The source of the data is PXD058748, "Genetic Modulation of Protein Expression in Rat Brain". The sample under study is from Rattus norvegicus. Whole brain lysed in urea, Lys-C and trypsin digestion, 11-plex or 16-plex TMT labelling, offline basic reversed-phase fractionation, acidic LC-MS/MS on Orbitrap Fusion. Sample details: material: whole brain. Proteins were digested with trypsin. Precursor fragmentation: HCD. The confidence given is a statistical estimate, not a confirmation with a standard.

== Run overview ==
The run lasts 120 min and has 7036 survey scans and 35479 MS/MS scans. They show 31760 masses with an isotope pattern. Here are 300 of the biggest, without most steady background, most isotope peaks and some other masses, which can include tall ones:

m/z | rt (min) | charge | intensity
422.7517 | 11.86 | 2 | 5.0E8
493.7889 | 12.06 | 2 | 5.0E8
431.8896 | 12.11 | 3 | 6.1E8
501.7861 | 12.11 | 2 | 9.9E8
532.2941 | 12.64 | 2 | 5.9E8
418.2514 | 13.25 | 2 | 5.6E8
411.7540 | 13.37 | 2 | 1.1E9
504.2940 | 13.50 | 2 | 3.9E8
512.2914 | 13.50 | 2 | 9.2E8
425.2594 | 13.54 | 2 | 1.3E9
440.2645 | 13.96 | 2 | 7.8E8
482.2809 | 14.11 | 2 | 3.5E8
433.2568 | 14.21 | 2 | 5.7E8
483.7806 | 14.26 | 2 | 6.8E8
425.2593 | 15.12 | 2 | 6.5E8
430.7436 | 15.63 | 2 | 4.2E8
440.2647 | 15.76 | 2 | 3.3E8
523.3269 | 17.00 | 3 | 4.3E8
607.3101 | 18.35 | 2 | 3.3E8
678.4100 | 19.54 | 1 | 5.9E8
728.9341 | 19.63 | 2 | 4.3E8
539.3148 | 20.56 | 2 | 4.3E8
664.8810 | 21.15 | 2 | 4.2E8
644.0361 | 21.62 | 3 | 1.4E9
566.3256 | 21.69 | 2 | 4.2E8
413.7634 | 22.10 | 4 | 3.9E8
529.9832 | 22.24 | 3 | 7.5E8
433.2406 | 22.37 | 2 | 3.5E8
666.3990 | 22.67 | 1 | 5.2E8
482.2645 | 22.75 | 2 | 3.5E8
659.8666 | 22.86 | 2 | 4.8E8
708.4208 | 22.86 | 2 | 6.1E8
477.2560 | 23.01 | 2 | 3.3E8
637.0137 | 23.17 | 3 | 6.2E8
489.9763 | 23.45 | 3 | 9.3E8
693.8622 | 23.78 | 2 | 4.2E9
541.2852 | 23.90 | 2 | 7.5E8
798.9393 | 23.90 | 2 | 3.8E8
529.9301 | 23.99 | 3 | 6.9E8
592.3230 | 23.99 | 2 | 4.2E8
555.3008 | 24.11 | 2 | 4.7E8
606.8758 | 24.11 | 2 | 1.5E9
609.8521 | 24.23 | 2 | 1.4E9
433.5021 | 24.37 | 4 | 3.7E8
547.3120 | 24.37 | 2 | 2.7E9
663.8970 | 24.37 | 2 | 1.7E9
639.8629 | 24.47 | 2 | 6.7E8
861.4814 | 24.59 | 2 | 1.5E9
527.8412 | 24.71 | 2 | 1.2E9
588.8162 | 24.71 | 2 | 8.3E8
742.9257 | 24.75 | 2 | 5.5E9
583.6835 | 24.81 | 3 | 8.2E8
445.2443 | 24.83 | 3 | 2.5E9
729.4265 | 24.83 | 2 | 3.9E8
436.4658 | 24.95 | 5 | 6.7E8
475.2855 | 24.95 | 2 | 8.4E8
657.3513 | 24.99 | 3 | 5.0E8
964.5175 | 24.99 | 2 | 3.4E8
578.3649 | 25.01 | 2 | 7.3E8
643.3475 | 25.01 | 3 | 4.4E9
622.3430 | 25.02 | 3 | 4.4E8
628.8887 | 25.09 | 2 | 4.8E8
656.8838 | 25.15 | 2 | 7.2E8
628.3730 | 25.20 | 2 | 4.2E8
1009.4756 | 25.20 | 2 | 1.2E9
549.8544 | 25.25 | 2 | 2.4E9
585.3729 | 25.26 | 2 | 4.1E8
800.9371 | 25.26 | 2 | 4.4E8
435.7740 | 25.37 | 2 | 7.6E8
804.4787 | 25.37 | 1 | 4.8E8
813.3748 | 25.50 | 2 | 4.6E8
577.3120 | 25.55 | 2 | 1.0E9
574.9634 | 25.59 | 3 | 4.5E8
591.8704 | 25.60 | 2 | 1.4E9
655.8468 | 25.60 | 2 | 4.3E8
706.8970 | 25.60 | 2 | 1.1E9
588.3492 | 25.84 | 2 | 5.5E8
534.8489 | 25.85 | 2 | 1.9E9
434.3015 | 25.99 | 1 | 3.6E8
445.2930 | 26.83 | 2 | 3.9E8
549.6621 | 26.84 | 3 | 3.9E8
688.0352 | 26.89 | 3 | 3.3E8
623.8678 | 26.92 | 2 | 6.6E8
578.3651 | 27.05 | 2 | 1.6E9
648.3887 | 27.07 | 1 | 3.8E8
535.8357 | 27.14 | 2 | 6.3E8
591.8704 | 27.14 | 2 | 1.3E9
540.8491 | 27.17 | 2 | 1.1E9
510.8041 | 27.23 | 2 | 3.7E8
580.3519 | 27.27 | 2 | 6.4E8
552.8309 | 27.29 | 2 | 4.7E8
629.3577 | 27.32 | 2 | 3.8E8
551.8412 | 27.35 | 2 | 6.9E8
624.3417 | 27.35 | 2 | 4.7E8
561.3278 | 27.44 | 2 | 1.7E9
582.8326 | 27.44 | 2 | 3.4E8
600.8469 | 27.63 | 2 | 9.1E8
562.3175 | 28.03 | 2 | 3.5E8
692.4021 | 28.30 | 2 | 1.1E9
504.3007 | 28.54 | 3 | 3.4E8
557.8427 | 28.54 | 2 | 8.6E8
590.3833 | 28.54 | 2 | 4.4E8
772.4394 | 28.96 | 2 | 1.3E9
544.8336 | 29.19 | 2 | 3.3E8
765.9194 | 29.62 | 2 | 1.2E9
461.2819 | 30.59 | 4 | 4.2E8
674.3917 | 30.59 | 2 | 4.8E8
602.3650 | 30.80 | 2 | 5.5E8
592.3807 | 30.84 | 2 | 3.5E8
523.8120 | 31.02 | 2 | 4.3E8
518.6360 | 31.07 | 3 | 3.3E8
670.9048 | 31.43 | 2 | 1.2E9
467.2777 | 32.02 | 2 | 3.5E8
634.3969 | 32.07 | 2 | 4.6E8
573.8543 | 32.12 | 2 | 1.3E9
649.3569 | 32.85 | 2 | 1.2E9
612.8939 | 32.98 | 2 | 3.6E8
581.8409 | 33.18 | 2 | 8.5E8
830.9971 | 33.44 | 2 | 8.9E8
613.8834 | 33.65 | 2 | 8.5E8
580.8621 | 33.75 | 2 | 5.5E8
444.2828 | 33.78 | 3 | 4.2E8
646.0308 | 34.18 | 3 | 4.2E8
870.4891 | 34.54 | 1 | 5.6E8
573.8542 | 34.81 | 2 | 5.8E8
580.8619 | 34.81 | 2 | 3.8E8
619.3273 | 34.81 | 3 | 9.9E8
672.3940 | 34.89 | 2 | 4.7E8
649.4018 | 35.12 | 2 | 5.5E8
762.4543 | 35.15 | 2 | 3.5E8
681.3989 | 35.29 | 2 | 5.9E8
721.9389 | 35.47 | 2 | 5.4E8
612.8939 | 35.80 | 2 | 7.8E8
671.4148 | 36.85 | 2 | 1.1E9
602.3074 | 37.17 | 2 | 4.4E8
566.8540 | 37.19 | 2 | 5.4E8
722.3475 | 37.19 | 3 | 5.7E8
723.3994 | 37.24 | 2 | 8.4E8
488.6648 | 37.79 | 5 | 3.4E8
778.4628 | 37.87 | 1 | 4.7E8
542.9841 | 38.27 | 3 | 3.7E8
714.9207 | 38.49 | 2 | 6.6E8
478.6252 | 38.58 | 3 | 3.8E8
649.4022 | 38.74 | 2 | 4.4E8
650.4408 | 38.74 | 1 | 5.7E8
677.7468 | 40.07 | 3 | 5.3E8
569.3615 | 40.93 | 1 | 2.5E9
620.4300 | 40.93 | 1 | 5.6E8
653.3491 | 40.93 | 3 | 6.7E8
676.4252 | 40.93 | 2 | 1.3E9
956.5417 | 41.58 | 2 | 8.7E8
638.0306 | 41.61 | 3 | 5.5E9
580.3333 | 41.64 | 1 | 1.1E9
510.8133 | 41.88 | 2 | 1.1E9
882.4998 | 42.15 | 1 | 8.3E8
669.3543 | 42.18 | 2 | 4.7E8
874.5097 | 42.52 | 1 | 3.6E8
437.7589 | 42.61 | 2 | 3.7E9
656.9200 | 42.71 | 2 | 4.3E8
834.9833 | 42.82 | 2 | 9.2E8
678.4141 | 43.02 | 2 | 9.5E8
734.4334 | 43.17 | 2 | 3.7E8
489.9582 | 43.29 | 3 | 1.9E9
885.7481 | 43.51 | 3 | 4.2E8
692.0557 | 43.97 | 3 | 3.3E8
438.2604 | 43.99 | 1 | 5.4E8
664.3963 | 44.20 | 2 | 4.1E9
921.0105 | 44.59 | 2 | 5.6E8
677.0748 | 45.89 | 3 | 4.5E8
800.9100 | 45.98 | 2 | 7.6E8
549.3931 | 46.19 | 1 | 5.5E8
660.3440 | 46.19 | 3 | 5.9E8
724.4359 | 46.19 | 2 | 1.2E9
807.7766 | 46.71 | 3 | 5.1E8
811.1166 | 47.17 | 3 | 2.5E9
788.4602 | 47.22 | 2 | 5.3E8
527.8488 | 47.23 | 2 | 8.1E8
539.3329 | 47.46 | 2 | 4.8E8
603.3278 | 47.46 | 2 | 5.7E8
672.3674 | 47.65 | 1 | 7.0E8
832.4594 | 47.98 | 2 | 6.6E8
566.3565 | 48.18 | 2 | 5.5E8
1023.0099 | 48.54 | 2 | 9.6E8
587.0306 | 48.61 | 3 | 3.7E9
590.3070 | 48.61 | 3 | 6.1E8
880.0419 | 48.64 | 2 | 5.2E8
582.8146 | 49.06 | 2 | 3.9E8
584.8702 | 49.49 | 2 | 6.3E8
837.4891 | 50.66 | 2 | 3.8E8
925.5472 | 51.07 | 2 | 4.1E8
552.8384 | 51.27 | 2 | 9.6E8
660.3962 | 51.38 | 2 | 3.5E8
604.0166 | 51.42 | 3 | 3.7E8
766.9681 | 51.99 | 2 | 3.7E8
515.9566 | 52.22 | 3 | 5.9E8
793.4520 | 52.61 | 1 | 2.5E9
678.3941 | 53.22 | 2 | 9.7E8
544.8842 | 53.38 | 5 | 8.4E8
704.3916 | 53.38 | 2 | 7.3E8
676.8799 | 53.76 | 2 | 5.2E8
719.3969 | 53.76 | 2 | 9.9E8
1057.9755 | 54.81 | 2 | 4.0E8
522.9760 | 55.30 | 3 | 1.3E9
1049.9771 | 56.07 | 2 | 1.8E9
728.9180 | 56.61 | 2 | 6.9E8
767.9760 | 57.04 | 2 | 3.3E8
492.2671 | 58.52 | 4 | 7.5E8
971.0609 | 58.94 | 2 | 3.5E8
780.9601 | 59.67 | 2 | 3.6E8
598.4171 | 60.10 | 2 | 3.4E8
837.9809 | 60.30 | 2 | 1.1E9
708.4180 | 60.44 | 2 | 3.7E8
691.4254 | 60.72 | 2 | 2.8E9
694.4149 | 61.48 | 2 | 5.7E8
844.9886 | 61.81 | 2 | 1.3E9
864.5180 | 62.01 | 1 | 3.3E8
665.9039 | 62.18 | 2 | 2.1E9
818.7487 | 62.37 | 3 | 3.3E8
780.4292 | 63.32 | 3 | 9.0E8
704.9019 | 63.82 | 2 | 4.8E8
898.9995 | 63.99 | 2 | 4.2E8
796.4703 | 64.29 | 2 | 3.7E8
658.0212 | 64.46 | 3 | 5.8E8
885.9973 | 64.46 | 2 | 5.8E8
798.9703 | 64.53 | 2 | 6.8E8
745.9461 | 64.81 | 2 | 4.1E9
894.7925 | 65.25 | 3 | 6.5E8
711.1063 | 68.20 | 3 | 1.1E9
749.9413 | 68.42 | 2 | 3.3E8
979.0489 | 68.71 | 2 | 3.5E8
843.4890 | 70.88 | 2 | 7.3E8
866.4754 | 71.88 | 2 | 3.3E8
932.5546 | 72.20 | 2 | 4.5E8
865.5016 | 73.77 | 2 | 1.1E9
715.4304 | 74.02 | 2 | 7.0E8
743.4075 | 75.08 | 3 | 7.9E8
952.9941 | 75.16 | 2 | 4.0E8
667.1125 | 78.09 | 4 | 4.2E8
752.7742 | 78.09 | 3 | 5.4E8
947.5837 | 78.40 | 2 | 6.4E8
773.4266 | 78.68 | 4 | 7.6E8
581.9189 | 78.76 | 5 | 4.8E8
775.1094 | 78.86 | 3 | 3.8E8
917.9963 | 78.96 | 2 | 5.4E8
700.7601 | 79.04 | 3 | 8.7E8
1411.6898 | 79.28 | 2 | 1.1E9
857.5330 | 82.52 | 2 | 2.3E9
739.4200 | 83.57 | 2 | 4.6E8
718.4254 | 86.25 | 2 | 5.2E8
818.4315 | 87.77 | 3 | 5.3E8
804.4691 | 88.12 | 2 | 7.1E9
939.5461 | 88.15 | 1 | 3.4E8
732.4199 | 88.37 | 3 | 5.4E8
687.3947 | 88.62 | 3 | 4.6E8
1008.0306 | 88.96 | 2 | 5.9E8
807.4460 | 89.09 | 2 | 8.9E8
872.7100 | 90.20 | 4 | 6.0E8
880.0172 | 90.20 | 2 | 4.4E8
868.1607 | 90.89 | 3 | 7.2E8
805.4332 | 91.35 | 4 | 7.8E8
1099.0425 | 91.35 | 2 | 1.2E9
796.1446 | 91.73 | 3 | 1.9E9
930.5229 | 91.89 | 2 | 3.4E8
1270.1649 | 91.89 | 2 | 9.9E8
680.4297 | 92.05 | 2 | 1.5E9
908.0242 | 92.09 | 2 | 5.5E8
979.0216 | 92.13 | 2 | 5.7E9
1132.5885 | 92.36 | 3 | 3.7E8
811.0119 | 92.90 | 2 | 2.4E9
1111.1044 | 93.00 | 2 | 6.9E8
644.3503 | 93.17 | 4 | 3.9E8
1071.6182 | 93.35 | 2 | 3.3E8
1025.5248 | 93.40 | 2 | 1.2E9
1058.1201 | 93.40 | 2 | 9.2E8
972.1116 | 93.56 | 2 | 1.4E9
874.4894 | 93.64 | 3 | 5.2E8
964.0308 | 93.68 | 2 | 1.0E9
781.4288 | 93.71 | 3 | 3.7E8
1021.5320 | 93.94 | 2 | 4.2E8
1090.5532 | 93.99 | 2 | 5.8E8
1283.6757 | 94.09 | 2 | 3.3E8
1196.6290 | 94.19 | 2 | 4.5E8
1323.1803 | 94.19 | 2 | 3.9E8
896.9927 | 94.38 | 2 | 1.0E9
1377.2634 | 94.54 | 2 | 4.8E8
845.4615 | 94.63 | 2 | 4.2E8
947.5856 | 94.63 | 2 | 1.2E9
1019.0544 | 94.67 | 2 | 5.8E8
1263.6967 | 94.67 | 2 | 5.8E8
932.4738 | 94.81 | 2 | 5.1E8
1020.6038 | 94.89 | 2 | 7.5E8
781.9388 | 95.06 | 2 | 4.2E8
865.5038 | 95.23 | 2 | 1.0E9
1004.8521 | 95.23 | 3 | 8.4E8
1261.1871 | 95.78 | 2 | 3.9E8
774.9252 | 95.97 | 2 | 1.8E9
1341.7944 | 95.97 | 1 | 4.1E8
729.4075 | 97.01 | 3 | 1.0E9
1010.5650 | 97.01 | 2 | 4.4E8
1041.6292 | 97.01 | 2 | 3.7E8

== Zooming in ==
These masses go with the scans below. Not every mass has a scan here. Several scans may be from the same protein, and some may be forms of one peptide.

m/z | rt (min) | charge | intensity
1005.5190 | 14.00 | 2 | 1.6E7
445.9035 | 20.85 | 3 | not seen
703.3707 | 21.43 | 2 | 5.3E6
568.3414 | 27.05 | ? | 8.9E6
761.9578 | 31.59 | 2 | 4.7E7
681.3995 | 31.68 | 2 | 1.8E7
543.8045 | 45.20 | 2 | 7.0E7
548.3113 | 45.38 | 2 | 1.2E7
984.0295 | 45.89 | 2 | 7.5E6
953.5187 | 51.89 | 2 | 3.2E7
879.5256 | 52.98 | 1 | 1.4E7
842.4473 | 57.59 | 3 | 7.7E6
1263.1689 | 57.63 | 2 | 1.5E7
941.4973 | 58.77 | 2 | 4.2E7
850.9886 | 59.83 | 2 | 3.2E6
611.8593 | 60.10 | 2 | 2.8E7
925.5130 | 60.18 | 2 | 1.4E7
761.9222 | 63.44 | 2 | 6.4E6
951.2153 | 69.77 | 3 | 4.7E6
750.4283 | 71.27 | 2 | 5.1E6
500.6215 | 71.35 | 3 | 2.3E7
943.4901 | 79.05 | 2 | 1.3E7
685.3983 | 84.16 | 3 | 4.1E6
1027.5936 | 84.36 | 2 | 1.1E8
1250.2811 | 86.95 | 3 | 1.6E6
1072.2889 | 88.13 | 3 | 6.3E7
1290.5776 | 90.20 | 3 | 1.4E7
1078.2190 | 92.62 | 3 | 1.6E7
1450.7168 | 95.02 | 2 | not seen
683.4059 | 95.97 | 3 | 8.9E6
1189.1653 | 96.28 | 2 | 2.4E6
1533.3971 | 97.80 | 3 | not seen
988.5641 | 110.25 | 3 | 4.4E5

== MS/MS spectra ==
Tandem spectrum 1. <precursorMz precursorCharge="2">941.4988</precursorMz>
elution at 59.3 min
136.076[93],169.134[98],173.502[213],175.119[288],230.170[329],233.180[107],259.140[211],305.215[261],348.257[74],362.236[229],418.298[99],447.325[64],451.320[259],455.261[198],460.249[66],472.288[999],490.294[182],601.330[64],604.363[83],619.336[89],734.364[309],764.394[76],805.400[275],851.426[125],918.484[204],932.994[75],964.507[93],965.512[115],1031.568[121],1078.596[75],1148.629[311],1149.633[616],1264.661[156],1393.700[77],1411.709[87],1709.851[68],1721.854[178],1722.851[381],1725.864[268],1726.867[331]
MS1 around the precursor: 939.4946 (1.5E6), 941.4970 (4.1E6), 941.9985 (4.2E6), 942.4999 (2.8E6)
Assigned peaks:
y1: 175.12
y4: 472.29
y5: 601.33
y6: 764.39
y7: 851.43
y8: 964.51
y10: 1148.63
b1: 362.24
b2: 490.29
b3: 619.34
b4: 734.36
b5: 805.40
b6: 918.48
b7: 1031.57
y2-NH3: 259.14
y4-NH3: 455.26
imm. Y: 136.08
tag ion: 305.22
Putative peptide: (+304.21)-GQEDAILSYEPVTR
Confidence: high

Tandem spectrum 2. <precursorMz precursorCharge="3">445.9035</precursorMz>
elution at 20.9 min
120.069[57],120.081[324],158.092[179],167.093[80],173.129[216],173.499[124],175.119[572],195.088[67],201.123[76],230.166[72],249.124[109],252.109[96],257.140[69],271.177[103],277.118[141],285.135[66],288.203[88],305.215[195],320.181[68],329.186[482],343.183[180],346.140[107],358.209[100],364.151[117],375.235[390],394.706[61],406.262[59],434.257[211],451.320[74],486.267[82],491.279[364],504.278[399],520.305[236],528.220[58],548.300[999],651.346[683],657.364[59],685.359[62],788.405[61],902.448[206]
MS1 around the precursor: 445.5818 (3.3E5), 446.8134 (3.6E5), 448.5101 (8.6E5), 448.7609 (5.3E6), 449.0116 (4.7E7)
Assigned peaks:
y1: 175.12
y2: 288.20
y3: 375.24
y4: 504.28
y5: 651.35
y6: 788.41
y6 2+: 394.71
y8: 902.45
b1: 434.26
b2: 491.28
b3: 548.30
b4: 685.36
b4 2+: 343.18
y1-NH3: 158.09
y2-NH3: 271.18
y3-NH3: 358.21
y4-H2O: 486.27
a1: 406.26
a3: 520.31
a4: 657.36
GH-CO internal: 167.09
SI-CO internal: 173.13
GH internal: 195.09
SI internal: 201.12
FE-CO internal: 249.12
GGH internal: 252.11
HF-CO internal: 257.14
FE internal: 277.12
HF internal: 285.14
FES-H2O internal: 346.14
FES internal: 364.15
imm. F: 120.08
tag ion: 305.22
Putative peptide: (+304.21)-EGGHFESIR
Confidence: high

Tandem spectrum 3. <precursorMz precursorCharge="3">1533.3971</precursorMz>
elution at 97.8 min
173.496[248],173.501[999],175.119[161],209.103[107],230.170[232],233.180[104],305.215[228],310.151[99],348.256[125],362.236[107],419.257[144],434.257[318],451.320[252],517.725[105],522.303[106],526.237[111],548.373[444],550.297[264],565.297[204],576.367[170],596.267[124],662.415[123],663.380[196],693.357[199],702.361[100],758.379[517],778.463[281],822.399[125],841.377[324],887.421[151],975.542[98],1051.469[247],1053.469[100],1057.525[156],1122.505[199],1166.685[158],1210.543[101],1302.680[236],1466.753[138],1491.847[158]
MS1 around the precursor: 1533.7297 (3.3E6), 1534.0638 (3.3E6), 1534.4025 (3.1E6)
Assigned peaks:
y1: 175.12
y7: 758.38
y8: 887.42
y10: 1057.53
y14: 1466.75
b1: 434.26
b2: 565.30
b3: 693.36
b4: 822.40
b6: 1051.47
b7: 1122.51
HAT internal: 310.15
tag ion: 305.22
Putative peptide: (+304.21)-EMQENDASMQNVVFDYLHATAFQGTPLAQAVEGPSENVR
Confidence: fairly high

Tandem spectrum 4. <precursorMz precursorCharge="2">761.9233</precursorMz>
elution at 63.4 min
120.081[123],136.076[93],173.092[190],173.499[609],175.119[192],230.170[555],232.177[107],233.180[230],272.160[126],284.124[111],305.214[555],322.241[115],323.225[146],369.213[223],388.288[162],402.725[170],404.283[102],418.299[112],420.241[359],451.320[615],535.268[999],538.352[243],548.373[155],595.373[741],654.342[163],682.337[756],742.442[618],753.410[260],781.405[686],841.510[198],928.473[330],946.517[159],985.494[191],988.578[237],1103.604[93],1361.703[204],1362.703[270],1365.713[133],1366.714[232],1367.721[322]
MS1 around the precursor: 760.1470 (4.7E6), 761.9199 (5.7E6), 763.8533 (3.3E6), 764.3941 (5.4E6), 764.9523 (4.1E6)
Assigned peaks:
y1: 451.32
y2: 538.35
y3: 595.37
y4: 742.44
y5: 841.51
y6: 988.58
y7: 1103.60
b1: 420.24
b2: 535.27
b3: 682.34
b4: 781.41
b5: 928.47
b6: 985.49
a3: 654.34
prec-NH3 2+: 753.41
imm. F: 120.08
tag ion: 305.21
Putative peptide: (+304.21)-DDFVFGSK(+304.21)
Confidence: high

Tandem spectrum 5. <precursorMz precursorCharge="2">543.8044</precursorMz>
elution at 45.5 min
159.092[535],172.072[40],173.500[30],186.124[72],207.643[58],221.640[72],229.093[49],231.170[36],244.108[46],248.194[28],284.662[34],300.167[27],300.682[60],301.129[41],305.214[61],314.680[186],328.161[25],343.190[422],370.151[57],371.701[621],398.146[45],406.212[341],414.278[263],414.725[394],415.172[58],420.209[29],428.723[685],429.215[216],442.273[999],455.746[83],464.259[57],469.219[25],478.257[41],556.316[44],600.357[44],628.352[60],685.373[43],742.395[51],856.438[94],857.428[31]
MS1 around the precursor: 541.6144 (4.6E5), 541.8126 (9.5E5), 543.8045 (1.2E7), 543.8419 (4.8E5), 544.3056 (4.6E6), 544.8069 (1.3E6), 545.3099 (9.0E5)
Assigned peaks:
y2: 231.17
b1: 442.27
b2: 628.35
b3: 685.37
b4: 742.40
b4 2+: 371.70
b5: 856.44
b5 2+: 428.72
b6 2+: 478.26
b5-NH3 2+: 420.21
a1: 414.28
a2: 600.36
GN internal: 172.07
GGN internal: 229.09
WG internal: 244.11
WGG internal: 301.13
GGNV internal: 328.16
WGGN internal: 415.17
imm. W: 159.09
tag ion: 305.21
Putative peptide: (+304.21)-HWGGNVL
Confidence: medium

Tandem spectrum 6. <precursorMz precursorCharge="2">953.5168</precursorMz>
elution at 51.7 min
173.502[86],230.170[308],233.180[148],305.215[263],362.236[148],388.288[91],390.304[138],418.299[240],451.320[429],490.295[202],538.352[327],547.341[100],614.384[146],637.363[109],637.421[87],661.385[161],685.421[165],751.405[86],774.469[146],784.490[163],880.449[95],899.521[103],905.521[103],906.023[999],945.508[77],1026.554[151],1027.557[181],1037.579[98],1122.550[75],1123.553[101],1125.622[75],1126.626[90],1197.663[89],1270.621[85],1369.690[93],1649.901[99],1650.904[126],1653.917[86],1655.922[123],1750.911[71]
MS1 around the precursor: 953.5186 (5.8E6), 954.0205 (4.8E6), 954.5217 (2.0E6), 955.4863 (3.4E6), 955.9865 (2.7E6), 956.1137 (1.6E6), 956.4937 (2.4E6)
Assigned peaks:
y1: 451.32
y2: 538.35
y3: 637.42
y4: 784.49
b1: 362.24
b2: 490.30
b3: 637.36
b4: 751.41
b5: 880.45
b7: 1122.55
tag ion: 305.22
b7 13C: 1123.55
Putative peptide: (+304.21)-GQFNEQNFVSK(+304.21)
Confidence: high

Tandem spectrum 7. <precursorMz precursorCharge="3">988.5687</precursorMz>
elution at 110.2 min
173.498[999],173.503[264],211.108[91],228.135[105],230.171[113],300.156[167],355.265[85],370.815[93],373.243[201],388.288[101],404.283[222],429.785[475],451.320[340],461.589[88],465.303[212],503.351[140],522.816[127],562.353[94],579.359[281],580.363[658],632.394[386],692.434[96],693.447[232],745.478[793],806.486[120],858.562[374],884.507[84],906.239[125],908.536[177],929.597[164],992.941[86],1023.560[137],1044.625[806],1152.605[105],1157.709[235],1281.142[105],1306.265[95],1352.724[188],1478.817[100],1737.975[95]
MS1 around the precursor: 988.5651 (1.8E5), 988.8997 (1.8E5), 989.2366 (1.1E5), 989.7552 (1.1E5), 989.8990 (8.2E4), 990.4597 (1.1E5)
Assigned peaks:
y1: 451.32
y2: 580.36
y3: 693.45
y5: 908.54
y6: 1023.56
y7: 1152.61
y9: 1352.72
b1: 404.28
b2: 503.35
b3: 632.39
b4: 745.48
b5: 858.56
b6: 929.60
b7: 1044.63
b8: 1157.71
y2-H2O: 562.35
VQ internal: 228.14
LAD internal: 300.16
Putative peptide: (+304.21)-VVELLADIVQNISLEDSQIEK(+304.21)
Confidence: high

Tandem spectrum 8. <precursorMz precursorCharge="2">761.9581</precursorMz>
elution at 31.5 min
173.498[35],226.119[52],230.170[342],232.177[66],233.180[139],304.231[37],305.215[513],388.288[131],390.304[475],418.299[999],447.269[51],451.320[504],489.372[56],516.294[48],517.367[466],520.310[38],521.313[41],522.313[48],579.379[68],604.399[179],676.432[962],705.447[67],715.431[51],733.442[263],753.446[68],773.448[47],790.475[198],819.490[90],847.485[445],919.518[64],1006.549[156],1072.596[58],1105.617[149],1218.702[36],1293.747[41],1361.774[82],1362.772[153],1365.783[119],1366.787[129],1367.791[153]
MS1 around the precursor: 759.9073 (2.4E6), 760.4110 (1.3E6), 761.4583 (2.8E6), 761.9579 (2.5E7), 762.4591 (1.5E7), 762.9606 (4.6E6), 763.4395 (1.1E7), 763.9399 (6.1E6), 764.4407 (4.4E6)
Assigned peaks:
y1: 451.32
y2: 579.38
y3: 676.43
y4: 790.48
y5: 919.52
y6: 1006.55
y7: 1105.62
b1: 418.30
b2: 517.37
b3: 604.40
b4: 733.44
b5: 847.49
b7: 1072.60
y4-NH3: 773.45
b4-H2O: 715.43
a1: 390.30
a2: 489.37
a4: 705.45
a5: 819.49
prec-NH3 2+: 753.45
PQ internal: 226.12
tag ion: 305.22
Putative peptide: (+304.21)-IVSENPQK(+304.21)
Confidence: high

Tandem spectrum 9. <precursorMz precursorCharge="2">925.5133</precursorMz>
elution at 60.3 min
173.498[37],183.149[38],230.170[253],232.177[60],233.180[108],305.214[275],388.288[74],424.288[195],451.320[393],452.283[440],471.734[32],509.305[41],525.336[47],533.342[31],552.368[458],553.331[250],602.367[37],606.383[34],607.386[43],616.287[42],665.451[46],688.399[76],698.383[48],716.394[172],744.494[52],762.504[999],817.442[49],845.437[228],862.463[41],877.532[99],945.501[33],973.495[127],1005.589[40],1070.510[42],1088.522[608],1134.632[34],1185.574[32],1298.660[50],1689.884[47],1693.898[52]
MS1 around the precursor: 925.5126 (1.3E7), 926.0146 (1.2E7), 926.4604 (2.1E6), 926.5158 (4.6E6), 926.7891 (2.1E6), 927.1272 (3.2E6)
Assigned peaks:
y1: 451.32
y2: 552.37
y3: 665.45
y4: 762.50
y5: 877.53
y6: 1005.59
y7: 1134.63
b1: 452.28
b2: 553.33
b3: 716.39
b4: 845.44
b5: 973.50
b6: 1088.52
b7: 1185.57
b8: 1298.66
y4-H2O: 744.49
b3-H2O: 698.38
b6-H2O: 1070.51
a1: 424.29
a2: 525.34
a3: 688.40
a4: 817.44
a5: 945.50
tag ion: 305.21
Putative peptide: (+304.21)-FTYEQDPITK(+304.21)
Confidence: high

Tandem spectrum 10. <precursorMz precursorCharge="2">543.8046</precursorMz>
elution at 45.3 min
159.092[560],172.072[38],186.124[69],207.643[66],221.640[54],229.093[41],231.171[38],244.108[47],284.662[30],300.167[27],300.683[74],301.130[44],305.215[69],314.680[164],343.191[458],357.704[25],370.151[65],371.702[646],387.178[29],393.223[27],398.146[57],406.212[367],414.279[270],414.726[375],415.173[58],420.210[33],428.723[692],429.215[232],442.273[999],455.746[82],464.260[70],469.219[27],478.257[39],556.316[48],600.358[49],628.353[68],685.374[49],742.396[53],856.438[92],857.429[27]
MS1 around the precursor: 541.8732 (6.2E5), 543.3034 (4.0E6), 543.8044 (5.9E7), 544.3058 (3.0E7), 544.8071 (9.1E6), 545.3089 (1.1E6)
Assigned peaks:
y2: 231.17
b1: 442.27
b2: 628.35
b3: 685.37
b4: 742.40
b4 2+: 371.70
b5: 856.44
b5 2+: 428.72
b6 2+: 478.26
b5-NH3 2+: 420.21
a1: 414.28
a2: 600.36
GN internal: 172.07
GGN internal: 229.09
WG internal: 244.11
WGG internal: 301.13
WGGN internal: 415.17
imm. W: 159.09
tag ion: 305.22
Putative peptide: (+304.21)-HWGGNVL
Confidence: medium

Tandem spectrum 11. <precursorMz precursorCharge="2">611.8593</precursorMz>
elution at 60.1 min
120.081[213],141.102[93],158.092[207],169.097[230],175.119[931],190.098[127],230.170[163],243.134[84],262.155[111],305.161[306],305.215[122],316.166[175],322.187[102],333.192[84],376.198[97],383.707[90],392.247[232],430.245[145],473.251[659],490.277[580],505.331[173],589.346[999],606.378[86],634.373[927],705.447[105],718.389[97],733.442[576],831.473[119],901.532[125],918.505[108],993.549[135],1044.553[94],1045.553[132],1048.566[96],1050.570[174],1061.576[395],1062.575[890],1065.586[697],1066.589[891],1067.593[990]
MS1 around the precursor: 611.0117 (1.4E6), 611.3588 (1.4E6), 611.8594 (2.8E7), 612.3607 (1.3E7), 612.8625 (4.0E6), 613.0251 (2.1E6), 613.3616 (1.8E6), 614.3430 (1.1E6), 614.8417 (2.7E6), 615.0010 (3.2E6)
Assigned peaks:
y1: 175.12
y2: 322.19
y4: 490.28
y5: 589.35
y6: 718.39
y7: 831.47
b1: 392.25
b2: 505.33
b3: 634.37
b4: 733.44
b6: 901.53
y1-NH3: 158.09
y2-NH3: 305.16
y3-NH3: 376.20
y4-NH3: 473.25
a3: 606.38
a4: 705.45
PA-CO internal: 141.10
PA internal: 169.10
LE internal: 243.13
PAF internal: 316.17
imm. F: 120.08
tag ion: 305.22
Putative peptide: (+304.21)-SLEVPAFR
Confidence: high

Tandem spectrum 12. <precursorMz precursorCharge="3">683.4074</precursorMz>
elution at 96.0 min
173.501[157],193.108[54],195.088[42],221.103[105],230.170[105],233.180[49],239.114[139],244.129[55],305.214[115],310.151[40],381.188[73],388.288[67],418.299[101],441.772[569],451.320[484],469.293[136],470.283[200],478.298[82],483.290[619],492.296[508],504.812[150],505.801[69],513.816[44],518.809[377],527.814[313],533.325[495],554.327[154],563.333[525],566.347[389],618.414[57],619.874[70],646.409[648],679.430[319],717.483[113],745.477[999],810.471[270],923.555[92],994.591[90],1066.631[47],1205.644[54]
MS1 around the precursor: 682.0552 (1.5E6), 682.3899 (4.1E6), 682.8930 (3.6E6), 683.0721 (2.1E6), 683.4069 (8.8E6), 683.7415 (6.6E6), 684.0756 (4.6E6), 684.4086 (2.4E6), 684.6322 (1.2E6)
Assigned peaks:
y1: 451.32
y2: 566.35
y3: 679.43
y4: 810.47
y5: 923.56
y6: 994.59
b1: 418.30
b2: 533.33
b3: 646.41
b4: 745.48
b5 2+: 441.77
b6 2+: 492.30
b7 2+: 527.81
b8 2+: 563.33
b9 2+: 619.87
b6-H2O 2+: 483.29
b7-H2O 2+: 518.81
b8-H2O 2+: 554.33
a3: 618.41
a4: 717.48
HT-H2O internal: 221.10
HT internal: 239.11
TAA internal: 244.13
HTA internal: 310.15
HTAA internal: 381.19
tag ion: 305.21
Putative peptide: (+304.21)-LDLVHTAALMLDK(+304.21)
Confidence: high

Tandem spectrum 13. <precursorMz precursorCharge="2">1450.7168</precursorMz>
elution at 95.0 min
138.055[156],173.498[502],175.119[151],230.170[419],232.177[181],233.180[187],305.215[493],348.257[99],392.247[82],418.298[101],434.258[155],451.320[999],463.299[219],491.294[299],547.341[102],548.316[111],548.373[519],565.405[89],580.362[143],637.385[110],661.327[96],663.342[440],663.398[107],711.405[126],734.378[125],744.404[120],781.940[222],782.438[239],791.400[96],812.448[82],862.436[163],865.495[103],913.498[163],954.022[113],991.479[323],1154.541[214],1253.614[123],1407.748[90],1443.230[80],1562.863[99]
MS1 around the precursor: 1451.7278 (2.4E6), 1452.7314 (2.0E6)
Assigned peaks:
y1: 451.32
y2: 580.36
y3: 711.41
y4: 812.45
y5: 913.50
b1: 491.29
b2: 548.32
b3: 663.34
b4: 734.38
b5: 791.40
b6: 862.44
b7: 991.48
b8: 1154.54
b9: 1253.61
a1: 463.30
tag ion: 305.22
Putative peptide: (+304.21)-WGDAGAEYVVESTGNFTTMEK(+304.21)
Confidence: high

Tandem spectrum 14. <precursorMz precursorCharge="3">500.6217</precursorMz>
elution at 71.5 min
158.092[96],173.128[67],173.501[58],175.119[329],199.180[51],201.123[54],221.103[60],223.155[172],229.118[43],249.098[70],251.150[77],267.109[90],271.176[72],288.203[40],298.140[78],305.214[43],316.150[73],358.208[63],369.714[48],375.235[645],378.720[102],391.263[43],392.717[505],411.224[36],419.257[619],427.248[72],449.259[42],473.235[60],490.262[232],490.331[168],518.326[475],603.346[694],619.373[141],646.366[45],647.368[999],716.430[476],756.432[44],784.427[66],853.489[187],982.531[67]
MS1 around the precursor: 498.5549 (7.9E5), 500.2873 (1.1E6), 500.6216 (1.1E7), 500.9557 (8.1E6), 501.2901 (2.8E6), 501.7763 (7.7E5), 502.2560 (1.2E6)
Assigned peaks:
y1: 175.12
y2: 288.20
y3: 375.24
y4: 490.26
y5: 603.35
y6: 716.43
y7: 853.49
y7 2+: 427.25
y8: 982.53
b1: 419.26
b2: 518.33
b3: 647.37
b4: 784.43
b4 2+: 392.72
b5 2+: 449.26
y1-NH3: 158.09
y2-NH3: 271.18
y3-NH3: 358.21
y4-NH3: 473.24
a1: 391.26
a2: 490.33
a3: 619.37
a4: 756.43
SL-CO internal: 173.13
SL internal: 201.12
HI-CO internal: 223.16
VE internal: 229.12
EH-H2O internal: 249.10
HI internal: 251.15
EH internal: 267.11
IDS-H2O internal: 298.14
IDS internal: 316.15
tag ion: 305.21
Putative peptide: (+304.21)-NVEHIIDSLR
Confidence: high

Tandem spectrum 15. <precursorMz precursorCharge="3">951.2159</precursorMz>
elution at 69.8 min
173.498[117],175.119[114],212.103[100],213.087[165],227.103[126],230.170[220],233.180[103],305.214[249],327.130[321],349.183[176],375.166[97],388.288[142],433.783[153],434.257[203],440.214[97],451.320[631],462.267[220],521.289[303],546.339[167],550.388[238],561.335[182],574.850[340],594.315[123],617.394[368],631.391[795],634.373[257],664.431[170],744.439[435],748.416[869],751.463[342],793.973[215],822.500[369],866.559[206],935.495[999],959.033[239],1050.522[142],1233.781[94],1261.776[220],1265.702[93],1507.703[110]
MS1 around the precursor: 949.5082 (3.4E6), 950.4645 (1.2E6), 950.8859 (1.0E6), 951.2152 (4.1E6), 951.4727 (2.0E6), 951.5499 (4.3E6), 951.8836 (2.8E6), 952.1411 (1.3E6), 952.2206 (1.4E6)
Assigned peaks:
y1: 451.32
y2: 550.39
y3: 664.43
y4: 751.46
y5: 822.50
y9: 1265.70
b1: 434.26
b2: 866.56
b2 2+: 433.78
b4 2+: 546.34
b5 2+: 574.85
b6: 1261.78
b6 2+: 631.39
b8 2+: 744.44
b9 2+: 793.97
b12 2+: 959.03
a6: 1233.78
PE internal: 227.10
tag ion: 305.21
Putative peptide: (+304.21)-EK(+304.21)PQGLPEVSENLASNVK(+304.21)
Confidence: high

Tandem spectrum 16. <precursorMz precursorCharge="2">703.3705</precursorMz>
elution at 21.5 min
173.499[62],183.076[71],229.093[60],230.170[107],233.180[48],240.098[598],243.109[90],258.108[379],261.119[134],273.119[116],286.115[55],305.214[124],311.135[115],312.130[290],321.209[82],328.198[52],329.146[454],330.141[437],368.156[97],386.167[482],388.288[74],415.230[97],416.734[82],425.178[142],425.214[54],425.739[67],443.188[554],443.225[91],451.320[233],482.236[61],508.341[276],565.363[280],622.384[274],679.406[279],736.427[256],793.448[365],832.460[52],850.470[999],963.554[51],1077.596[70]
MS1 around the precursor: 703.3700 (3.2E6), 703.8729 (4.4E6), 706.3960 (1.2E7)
Assigned peaks:
y1: 451.32
y2: 508.34
y3: 565.36
y4: 622.38
y5: 679.41
y6: 736.43
y7: 793.45
y8: 850.47
y8 2+: 425.74
y9: 963.55
y11: 1077.60
b3: 258.11
b4: 329.15
b5: 386.17
b6: 443.19
b2-H2O: 183.08
b3-H2O: 240.10
b4-H2O: 311.14
b5-H2O: 368.16
b6-H2O: 425.18
GGGG internal: 229.09
GAGG internal: 243.11
SGAG internal: 273.12
tag ion: 305.21
Putative peptide: (+42.01)-ASGAGGIGGGGGGGK(+304.21)
Confidence: high

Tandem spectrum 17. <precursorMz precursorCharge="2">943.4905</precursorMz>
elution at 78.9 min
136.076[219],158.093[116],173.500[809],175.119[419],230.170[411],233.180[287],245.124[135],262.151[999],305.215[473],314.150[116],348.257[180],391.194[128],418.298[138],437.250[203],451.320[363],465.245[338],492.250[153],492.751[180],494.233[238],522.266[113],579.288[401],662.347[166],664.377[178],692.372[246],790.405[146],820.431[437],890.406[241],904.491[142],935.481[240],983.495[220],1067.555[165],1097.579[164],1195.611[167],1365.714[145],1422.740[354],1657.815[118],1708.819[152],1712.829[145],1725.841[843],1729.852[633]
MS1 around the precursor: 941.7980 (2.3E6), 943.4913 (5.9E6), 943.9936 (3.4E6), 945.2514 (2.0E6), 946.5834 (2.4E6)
Assigned peaks:
y1: 175.12
y2: 262.15
y3: 391.19
y6: 662.35
y7: 790.41
b1: 465.25
b2: 522.27
b3: 579.29
b4: 692.37
b5: 820.43
b6: 983.50
y1-NH3: 158.09
y2-NH3: 245.12
a1: 437.25
a4: 664.38
imm. Y: 136.08
tag ion: 305.22
Putative peptide: (+304.21)-C(+57.02)GGIQYLQSAIESR
Confidence: high

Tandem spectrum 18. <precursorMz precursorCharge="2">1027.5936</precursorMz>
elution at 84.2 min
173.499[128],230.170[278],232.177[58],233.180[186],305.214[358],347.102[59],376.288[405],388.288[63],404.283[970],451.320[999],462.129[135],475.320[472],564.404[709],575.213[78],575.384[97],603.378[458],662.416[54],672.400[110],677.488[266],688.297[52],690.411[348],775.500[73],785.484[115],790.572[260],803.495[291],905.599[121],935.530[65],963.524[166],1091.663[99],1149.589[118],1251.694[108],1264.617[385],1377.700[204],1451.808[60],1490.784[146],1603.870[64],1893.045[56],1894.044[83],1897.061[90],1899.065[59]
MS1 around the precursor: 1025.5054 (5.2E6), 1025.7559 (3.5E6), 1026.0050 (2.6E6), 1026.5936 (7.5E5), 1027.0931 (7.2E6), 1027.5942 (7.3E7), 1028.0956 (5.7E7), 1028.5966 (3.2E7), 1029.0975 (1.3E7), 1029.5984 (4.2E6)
Assigned peaks:
y1: 451.32
y2: 564.40
y3: 677.49
y4: 790.57
y5: 905.60
y7: 1091.66
y8: 1251.69
y10: 1451.81
b1: 404.28
b2: 475.32
b3: 603.38
b4: 690.41
b5: 803.50
b6: 963.52
b8: 1149.59
b9: 1264.62
b10: 1377.70
b11: 1490.78
b12: 1603.87
b4-H2O: 672.40
b5-H2O: 785.48
a1: 376.29
a3: 575.38
a4: 662.42
a5: 775.50
a6: 935.53
C(+57.02)GE internal: 347.10
C(+57.02)GED internal: 462.13
tag ion: 305.21
Putative peptide: (+304.21)-VAQSLC(+57.02)GEDLIIK(+304.21)
Confidence: high

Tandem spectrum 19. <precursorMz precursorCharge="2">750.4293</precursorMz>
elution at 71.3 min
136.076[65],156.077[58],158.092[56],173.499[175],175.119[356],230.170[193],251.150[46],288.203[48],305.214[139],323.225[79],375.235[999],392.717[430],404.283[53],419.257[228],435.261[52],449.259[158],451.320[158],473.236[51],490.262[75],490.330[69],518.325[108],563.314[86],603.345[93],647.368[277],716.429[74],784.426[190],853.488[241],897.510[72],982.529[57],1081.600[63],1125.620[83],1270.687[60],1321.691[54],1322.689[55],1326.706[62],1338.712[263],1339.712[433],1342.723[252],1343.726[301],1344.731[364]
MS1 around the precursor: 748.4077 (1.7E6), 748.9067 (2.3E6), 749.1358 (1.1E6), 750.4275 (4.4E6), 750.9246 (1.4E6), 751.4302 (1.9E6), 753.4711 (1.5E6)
Same neutral mass as scan 14, in a different charge state and at about the same time. Recurring here: that scan's y1, y2, y3, y4, y5, y6, y7 and y8.
Assigned peaks:
y1: 175.12
y2: 288.20
y3: 375.24
y4: 490.26
y5: 603.35
y6: 716.43
y7: 853.49
y8: 982.53
y9: 1081.60
b1: 419.26
b2: 518.33
b3: 647.37
b4: 784.43
b5: 897.51
b5 2+: 449.26
b7: 1125.62
b7 2+: 563.31
y1-NH3: 158.09
y4-NH3: 473.24
a2: 490.33
HI internal: 251.15
tag ion: 305.21
Putative peptide: (+304.21)-NVEHIIDSLR
Confidence: high

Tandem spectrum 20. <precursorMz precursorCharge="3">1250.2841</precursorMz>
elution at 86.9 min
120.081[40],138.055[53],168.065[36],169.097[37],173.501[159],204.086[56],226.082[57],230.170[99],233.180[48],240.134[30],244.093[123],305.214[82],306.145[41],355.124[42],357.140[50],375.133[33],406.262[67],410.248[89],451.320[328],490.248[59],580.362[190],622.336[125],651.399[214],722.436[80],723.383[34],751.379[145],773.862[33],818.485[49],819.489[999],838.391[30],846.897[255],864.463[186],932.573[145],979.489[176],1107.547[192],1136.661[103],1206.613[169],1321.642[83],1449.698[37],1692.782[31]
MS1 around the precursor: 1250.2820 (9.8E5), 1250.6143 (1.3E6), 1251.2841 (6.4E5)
Assigned peaks:
y1: 451.32
y2: 580.36
y3: 651.40
y4: 722.44
y5: 819.49
y5 2+: 410.25
y6: 932.57
y8: 1136.66
b1: 406.26
b3: 622.34
b4: 751.38
b5: 864.46
b6: 979.49
b7: 1107.55
b8: 1206.61
b9: 1321.64
b10: 1449.70
b12: 1692.78
a4: 723.38
PA internal: 169.10
PAA internal: 240.13
DQ internal: 244.09
TGF internal: 306.15
NEM internal: 375.13
imm. F: 120.08
tag ion: 305.21
Putative peptide: (+304.21)-TTDELDQVDQNEMVSASESQTGFLPAAEK(+304.21)
Confidence: high

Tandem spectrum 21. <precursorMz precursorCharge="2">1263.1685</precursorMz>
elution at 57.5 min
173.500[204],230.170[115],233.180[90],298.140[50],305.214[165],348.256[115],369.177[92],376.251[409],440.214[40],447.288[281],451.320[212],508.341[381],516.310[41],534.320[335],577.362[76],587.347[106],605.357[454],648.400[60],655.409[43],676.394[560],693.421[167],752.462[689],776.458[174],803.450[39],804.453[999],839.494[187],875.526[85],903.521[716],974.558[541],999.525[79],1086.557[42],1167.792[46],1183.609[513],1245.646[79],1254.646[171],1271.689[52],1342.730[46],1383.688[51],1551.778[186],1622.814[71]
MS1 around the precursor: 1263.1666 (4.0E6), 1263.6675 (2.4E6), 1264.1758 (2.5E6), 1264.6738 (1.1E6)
Assigned peaks:
y1: 451.32
y2: 508.34
y3: 655.41
y4: 752.46
y5: 839.49
y6: 999.53
y7: 1086.56
y8: 1183.61
y9: 1254.65
y10: 1383.69
y12: 1551.78
y13: 1622.81
b1: 376.25
b2: 447.29
b3: 534.32
b4: 605.36
b5: 676.39
b6: 804.45
b7: 903.52
b8: 974.56
b11: 1271.69
b12: 1342.73
b3-H2O: 516.31
b4-H2O: 587.35
a1: 348.26
a4: 577.36
a5: 648.40
a6: 776.46
a7: 875.53
PAE internal: 298.14
APAE internal: 369.18
tag ion: 305.21
Putative peptide: (+304.21)-AASAAQVAPAEAPSC(+57.02)SPFGK(+304.21)
Confidence: high

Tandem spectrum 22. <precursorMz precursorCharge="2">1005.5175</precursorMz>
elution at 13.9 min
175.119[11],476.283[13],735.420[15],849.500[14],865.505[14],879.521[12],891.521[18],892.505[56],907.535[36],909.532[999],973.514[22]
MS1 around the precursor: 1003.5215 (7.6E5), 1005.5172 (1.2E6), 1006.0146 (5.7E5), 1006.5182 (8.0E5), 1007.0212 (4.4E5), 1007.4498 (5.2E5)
Assigned peaks:
prec-CH4SO 2+: 973.51
Putative peptide: (+304.21)-M(+15.99)QVDQEEGGHQK(+304.21)
Confidence: low

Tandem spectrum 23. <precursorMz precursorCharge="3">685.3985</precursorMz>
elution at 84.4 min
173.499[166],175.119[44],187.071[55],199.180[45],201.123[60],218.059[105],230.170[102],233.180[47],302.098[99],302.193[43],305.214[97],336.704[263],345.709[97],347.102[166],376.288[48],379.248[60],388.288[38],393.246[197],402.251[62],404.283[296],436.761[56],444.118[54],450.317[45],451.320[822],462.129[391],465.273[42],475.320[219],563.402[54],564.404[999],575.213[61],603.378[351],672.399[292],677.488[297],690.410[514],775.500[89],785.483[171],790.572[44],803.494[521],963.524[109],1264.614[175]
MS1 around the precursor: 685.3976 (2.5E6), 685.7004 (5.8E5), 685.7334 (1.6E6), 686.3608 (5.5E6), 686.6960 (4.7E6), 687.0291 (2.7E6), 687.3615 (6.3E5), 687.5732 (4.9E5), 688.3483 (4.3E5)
The same neutral mass as scan 18, in a different charge state and at about the same time. Recurring here: that scan's b4, b5, b6, b9, y1, y2, y3 and y4.
Assigned peaks:
y1: 451.32
y2: 564.40
y3: 677.49
y4: 790.57
b1: 404.28
b2: 475.32
b3: 603.38
b4: 690.41
b5: 803.49
b6: 963.52
b9: 1264.61
b4-H2O: 672.40
b5-H2O: 785.48
a1: 376.29
a5: 775.50
GE internal: 187.07
SL internal: 201.12
C(+57.02)G internal: 218.06
GED internal: 302.10
C(+57.02)GE internal: 347.10
C(+57.02)GED internal: 462.13
tag ion: 305.21
Putative peptide: (+304.21)-VAQSLC(+57.02)GEDLIIK(+304.21)
Confidence: high

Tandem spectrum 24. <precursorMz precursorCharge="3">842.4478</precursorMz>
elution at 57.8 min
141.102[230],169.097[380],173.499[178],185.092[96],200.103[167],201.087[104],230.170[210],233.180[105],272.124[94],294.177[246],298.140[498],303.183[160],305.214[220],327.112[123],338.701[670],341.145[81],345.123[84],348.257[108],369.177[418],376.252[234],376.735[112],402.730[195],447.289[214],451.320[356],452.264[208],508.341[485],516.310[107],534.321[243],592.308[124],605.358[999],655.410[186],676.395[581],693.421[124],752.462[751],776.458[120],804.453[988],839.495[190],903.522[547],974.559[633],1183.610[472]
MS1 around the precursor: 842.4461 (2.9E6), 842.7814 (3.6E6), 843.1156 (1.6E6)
The same neutral mass as scan 21, in a different charge state and at about the same time. Shared peaks include scan 21's b7, b8, y1, y2, y3, y4, y5 and y8.
Assigned peaks:
y1: 451.32
y2: 508.34
y3: 655.41
y4: 752.46
y4 2+: 376.74
y5: 839.50
y8: 1183.61
y8 2+: 592.31
b1: 376.25
b2: 447.29
b3: 534.32
b4: 605.36
b5: 676.40
b6: 804.45
b7: 903.52
b8: 974.56
b3-H2O: 516.31
a1: 348.26
a6: 776.46
AP-CO internal: 141.10
AP internal: 169.10
PS internal: 185.09
AQ internal: 200.10
AE internal: 201.09
AEA internal: 272.12
PAE internal: 298.14
PSC(+57.02)-H2O internal: 327.11
PSC(+57.02) internal: 345.12
APAE internal: 369.18
tag ion: 305.21
Putative peptide: (+304.21)-AASAAQVAPAEAPSC(+57.02)SPFGK(+304.21)
Confidence: high

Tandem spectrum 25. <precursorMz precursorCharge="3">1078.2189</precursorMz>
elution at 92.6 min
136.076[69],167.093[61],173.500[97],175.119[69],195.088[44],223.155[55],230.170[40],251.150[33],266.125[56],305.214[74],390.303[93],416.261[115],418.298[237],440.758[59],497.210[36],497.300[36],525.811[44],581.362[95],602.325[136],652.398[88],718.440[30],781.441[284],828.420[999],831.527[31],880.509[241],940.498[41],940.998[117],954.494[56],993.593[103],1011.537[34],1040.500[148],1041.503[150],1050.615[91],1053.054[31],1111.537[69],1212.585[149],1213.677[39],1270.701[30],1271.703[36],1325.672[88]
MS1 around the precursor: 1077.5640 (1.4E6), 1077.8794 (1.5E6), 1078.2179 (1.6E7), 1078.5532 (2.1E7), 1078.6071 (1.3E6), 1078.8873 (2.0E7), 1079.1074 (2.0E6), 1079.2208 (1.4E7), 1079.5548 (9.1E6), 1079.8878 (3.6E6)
Assigned peaks:
y1: 175.12
y4: 416.26
y6: 602.33
y8: 828.42
y10: 1040.50
y11: 1111.54
y12: 1212.59
y13: 1325.67
b1: 418.30
b2: 581.36
b3: 652.40
b4: 781.44
b5: 880.51
b6: 993.59
b7: 1050.62
b8: 1213.68
b9: 1270.70
b16 2+: 954.49
a1: 390.30
GH-CO internal: 167.09
GH internal: 195.09
HI-CO internal: 223.16
HI internal: 251.15
AGH internal: 266.13
imm. Y: 136.08
tag ion: 305.21
y10 13C: 1041.50
b9 13C: 1271.70
Putative peptide: (+304.21)-IYAEVLGYGLSGDAGHITAPDPEGEGALR
Confidence: high

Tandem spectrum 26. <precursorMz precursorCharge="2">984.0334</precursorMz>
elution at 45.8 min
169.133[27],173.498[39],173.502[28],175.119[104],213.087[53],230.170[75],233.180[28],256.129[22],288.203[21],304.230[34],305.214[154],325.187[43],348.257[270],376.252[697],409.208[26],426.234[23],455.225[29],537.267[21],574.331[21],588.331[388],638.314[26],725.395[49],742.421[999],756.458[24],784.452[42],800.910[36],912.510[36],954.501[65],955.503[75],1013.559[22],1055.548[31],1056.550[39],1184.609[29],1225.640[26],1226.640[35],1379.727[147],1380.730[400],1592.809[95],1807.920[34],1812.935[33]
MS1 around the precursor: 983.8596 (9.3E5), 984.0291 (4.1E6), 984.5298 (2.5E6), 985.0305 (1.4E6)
Assigned peaks:
y1: 175.12
y2: 288.20
y5: 574.33
y7: 742.42
y9: 954.50
y10: 1055.55
y13: 1379.73
b1: 376.25
b3: 588.33
b5: 784.45
b6: 912.51
b7: 1013.56
b9: 1225.64
y7-NH3: 725.40
a1: 348.26
a5: 756.46
PD internal: 213.09
PAS internal: 256.13
PVQ internal: 325.19
PDPV internal: 409.21
PVQT internal: 426.23
PASAQ internal: 455.23
PDPVQ internal: 537.27
PDPVQT internal: 638.31
tag ion: 305.21
y9 13C: 955.50
y10 13C: 1056.55
b9 13C: 1226.64
Putative peptide: (+304.21)-APDPVQTPDPASAQLR
Confidence: high

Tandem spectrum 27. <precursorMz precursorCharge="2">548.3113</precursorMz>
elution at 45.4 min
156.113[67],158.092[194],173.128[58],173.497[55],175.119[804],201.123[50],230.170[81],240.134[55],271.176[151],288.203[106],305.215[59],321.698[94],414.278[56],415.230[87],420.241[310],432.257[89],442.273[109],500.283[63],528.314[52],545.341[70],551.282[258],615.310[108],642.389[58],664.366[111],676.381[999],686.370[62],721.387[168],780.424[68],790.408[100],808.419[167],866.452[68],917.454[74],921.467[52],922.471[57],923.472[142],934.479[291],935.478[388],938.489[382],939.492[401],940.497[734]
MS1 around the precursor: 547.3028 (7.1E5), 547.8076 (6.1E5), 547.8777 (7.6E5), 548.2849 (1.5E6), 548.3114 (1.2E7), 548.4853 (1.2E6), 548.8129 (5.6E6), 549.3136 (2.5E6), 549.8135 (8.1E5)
Assigned peaks:
y1: 175.12
y2: 288.20
y4: 432.26
y5: 545.34
y6: 676.38
b1: 420.24
b2: 551.28
b3: 664.37
b4: 721.39
b5: 808.42
y1-NH3: 158.09
y2-NH3: 271.18
y4-NH3: 415.23
y5-NH3: 528.31
b5-H2O: 790.41
a5: 780.42
SL-CO internal: 173.13
SL internal: 201.12
tag ion: 305.22
Putative peptide: (+304.21)-DMLGSLR
Confidence: high

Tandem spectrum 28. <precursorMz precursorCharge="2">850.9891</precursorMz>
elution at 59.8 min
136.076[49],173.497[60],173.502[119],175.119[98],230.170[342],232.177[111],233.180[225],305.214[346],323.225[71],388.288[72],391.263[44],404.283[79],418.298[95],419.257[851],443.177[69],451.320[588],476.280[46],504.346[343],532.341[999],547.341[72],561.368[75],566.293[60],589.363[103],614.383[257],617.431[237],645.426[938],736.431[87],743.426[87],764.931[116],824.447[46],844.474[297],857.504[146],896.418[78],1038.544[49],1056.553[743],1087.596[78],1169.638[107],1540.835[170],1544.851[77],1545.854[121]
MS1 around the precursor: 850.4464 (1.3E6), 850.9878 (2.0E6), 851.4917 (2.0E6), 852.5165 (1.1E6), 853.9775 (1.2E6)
Assigned peaks:
y1: 451.32
y2: 614.38
y3: 743.43
y4: 844.47
y6: 1056.55
y7: 1169.64
b1: 419.26
b2: 532.34
b3: 645.43
b5: 857.50
b7: 1087.60
y6-H2O: 1038.54
a1: 391.26
a2: 504.35
a3: 617.43
PDTE internal: 443.18
imm. Y: 136.08
tag ion: 305.21
Putative peptide: (+304.21)-NLLPDTEYK(+304.21)
Confidence: high

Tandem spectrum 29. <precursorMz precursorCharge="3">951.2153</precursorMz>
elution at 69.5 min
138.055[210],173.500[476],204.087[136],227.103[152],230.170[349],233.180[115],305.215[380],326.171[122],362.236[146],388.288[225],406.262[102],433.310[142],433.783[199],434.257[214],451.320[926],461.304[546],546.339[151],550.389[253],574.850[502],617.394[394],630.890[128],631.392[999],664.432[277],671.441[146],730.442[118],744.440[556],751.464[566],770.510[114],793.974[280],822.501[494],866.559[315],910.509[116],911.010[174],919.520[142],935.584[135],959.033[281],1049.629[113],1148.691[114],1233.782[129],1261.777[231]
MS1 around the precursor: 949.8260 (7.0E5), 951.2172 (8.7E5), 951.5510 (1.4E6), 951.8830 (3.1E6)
The same precursor as scan 15 and at about the same time. Recurring here: scan 15's b8 2+, b9 2+, b12 2+, y1, y2, y3, y4 and y5.
Assigned peaks:
y1: 451.32
y2: 550.39
y3: 664.43
y4: 751.46
y5: 822.50
y6: 935.58
y7: 1049.63
b1: 434.26
b2: 866.56
b2 2+: 433.78
b4 2+: 546.34
b5: 1148.69
b5 2+: 574.85
b6: 1261.78
b6 2+: 631.39
b8 2+: 744.44
b9 2+: 793.97
b12 2+: 959.03
y1-H2O: 433.31
a1: 406.26
a6: 1233.78
PE internal: 227.10
PEV internal: 326.17
tag ion: 305.22
Putative peptide: (+304.21)-EK(+304.21)PQGLPEVSENLASNVK(+304.21)
Confidence: high

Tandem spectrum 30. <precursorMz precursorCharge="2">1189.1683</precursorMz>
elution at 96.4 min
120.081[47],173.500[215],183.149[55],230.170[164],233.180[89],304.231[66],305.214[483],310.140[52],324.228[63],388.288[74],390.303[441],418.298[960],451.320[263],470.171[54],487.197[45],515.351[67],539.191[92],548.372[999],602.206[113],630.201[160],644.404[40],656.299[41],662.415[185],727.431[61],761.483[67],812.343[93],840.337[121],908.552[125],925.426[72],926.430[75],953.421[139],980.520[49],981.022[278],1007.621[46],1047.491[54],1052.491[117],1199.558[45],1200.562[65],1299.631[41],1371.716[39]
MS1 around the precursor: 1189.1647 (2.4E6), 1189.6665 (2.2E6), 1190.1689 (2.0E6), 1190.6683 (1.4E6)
Assigned peaks:
y1: 451.32
y2: 548.37
y3: 662.42
y4: 761.48
y5: 908.55
y6: 1007.62
y14 2+: 980.52
b1: 418.30
b2: 515.35
b4: 727.43
b6: 1047.49
y3-H2O: 644.40
a1: 390.30
PPD internal: 310.14
PLL internal: 324.23
PPDC(+57.02) internal: 470.17
PPDC(+57.02)C(+57.02) internal: 630.20
imm. F: 120.08
tag ion: 305.21
Putative peptide: (+304.21)-LPPDC(+57.02)C(+57.02)PLLVFVNPK(+304.21)
Confidence: high

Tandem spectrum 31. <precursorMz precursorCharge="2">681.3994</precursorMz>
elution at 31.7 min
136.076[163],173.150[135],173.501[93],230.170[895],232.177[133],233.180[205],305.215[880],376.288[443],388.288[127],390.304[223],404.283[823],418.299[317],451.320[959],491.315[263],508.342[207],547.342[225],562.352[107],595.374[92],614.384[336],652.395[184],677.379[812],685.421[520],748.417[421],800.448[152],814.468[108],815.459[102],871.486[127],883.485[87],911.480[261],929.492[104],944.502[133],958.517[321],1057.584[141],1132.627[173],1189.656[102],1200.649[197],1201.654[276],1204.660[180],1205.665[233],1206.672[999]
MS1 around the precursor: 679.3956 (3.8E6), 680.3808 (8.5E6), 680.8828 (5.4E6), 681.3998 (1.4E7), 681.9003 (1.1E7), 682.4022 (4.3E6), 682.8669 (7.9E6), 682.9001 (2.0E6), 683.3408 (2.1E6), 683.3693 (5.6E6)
Assigned peaks:
y1: 451.32
y2: 508.34
y3: 595.37
y4: 652.40
y5: 815.46
y6: 944.50
b1: 418.30
b2: 547.34
b6: 911.48
y2-NH3: 491.32
a1: 390.30
a6: 883.49
imm. Y: 136.08
tag ion: 305.22
Putative peptide: (+304.21)-IEYGSGK(+304.21)
Confidence: high

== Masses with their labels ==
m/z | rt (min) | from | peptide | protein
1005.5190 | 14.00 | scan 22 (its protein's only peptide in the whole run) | (+304.21)-M(+15.99)QVDQEEGGHQK(+304.21) (uncertain) | Hspa4l, if the peptide is right (rests on one peptide)
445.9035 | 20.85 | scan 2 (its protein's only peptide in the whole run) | (+304.21)-EGGHFESIR | Cntn5 (rests on one peptide)
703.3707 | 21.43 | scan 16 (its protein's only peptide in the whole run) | (+42.01)-ASGAGGIGGGGGGGK(+304.21) | Nup153 (rests on one peptide)
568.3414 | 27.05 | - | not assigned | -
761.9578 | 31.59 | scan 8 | (+304.21)-IVSENPQK(+304.21) | Acsf3
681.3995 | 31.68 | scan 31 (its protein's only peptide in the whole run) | (+304.21)-IEYGSGK(+304.21) | Igdcc4 (rests on one peptide)
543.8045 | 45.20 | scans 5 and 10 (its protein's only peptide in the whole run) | (+304.21)-HWGGNVL (uncertain) | Rpl7a, if the peptide is right (rests on one peptide)
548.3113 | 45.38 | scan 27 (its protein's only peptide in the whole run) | (+304.21)-DMLGSLR | Cdc42ep4 (rests on one peptide)
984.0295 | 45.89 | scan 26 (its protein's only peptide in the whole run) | (+304.21)-APDPVQTPDPASAQLR | Fads1 (rests on one peptide)
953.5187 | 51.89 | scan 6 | (+304.21)-GQFNEQNFVSK(+304.21) | Oxsm
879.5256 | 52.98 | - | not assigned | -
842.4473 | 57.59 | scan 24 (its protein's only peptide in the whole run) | (+304.21)-AASAAQVAPAEAPSC(+57.02)SPFGK(+304.21) | Mpp1 (rests on one peptide)
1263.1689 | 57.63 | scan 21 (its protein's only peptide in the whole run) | (+304.21)-AASAAQVAPAEAPSC(+57.02)SPFGK(+304.21) | Mpp1 (rests on one peptide)
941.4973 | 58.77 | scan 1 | (+304.21)-GQEDAILSYEPVTR | Dlg3
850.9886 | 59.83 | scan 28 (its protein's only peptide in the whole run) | (+304.21)-NLLPDTEYK(+304.21) | Col14a1 (rests on one peptide)
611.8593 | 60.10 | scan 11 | (+304.21)-SLEVPAFR | Dgkq
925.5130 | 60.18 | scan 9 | (+304.21)-FTYEQDPITK(+304.21) | Stat1
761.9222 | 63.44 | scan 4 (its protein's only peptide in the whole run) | (+304.21)-DDFVFGSK(+304.21) | Pigg (rests on one peptide)
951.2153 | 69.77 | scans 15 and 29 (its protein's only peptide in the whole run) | (+304.21)-EK(+304.21)PQGLPEVSENLASNVK(+304.21) | Akap6 (rests on one peptide)
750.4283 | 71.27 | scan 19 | (+304.21)-NVEHIIDSLR | Nadk2
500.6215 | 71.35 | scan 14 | (+304.21)-NVEHIIDSLR | Nadk2
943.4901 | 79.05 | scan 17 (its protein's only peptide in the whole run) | (+304.21)-C(+57.02)GGIQYLQSAIESR | Myo6 (rests on one peptide)
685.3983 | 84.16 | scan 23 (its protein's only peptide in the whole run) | (+304.21)-VAQSLC(+57.02)GEDLIIK(+304.21) | Tardbp (rests on one peptide)
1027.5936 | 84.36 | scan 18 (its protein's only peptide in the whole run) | (+304.21)-VAQSLC(+57.02)GEDLIIK(+304.21) | Tardbp (rests on one peptide)
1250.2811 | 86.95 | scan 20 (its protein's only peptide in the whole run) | (+304.21)-TTDELDQVDQNEMVSASESQTGFLPAAEK(+304.21) | Slc7a1 (rests on one peptide)
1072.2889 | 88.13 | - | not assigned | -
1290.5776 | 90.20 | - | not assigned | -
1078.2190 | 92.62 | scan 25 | (+304.21)-IYAEVLGYGLSGDAGHITAPDPEGEGALR | Oxsm
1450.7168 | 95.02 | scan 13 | (+304.21)-WGDAGAEYVVESTGNFTTMEK(+304.21) | a variant or close relative of Gapdh
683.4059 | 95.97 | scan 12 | (+304.21)-LDLVHTAALMLDK(+304.21) | Snrnp200
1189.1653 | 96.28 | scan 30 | (+304.21)-LPPDC(+57.02)C(+57.02)PLLVFVNPK(+304.21) | Dgkq
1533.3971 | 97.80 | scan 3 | (+304.21)-EMQENDASMQNVVFDYLHATAFQGTPLAQAVEGPSENVR | Uqcrc1
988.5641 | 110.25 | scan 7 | (+304.21)-VVELLADIVQNISLEDSQIEK(+304.21) | Uqcrc1

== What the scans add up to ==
- Scans 3 and 7: 2 peptides of Cytochrome b-c1 complex subunit 1, mitochondrial (Uqcrc1, Q68FY0). These scans cover residues 143-163 and 171-209 of its 480 residues.
- Scans 6 and 25: 2 peptides of 3-oxoacyl-[acyl-carrier-protein] synthase, mitochondrial (Oxsm, G3V6R7). These scans cover residues 96-106 and 295-323 of its 456 residues.
- Scans 11 and 30: 2 peptides of Diacylglycerol kinase theta (Dgkq, D3ZEY4). These scans cover residues 135-142 and 577-591 of its 937 residues.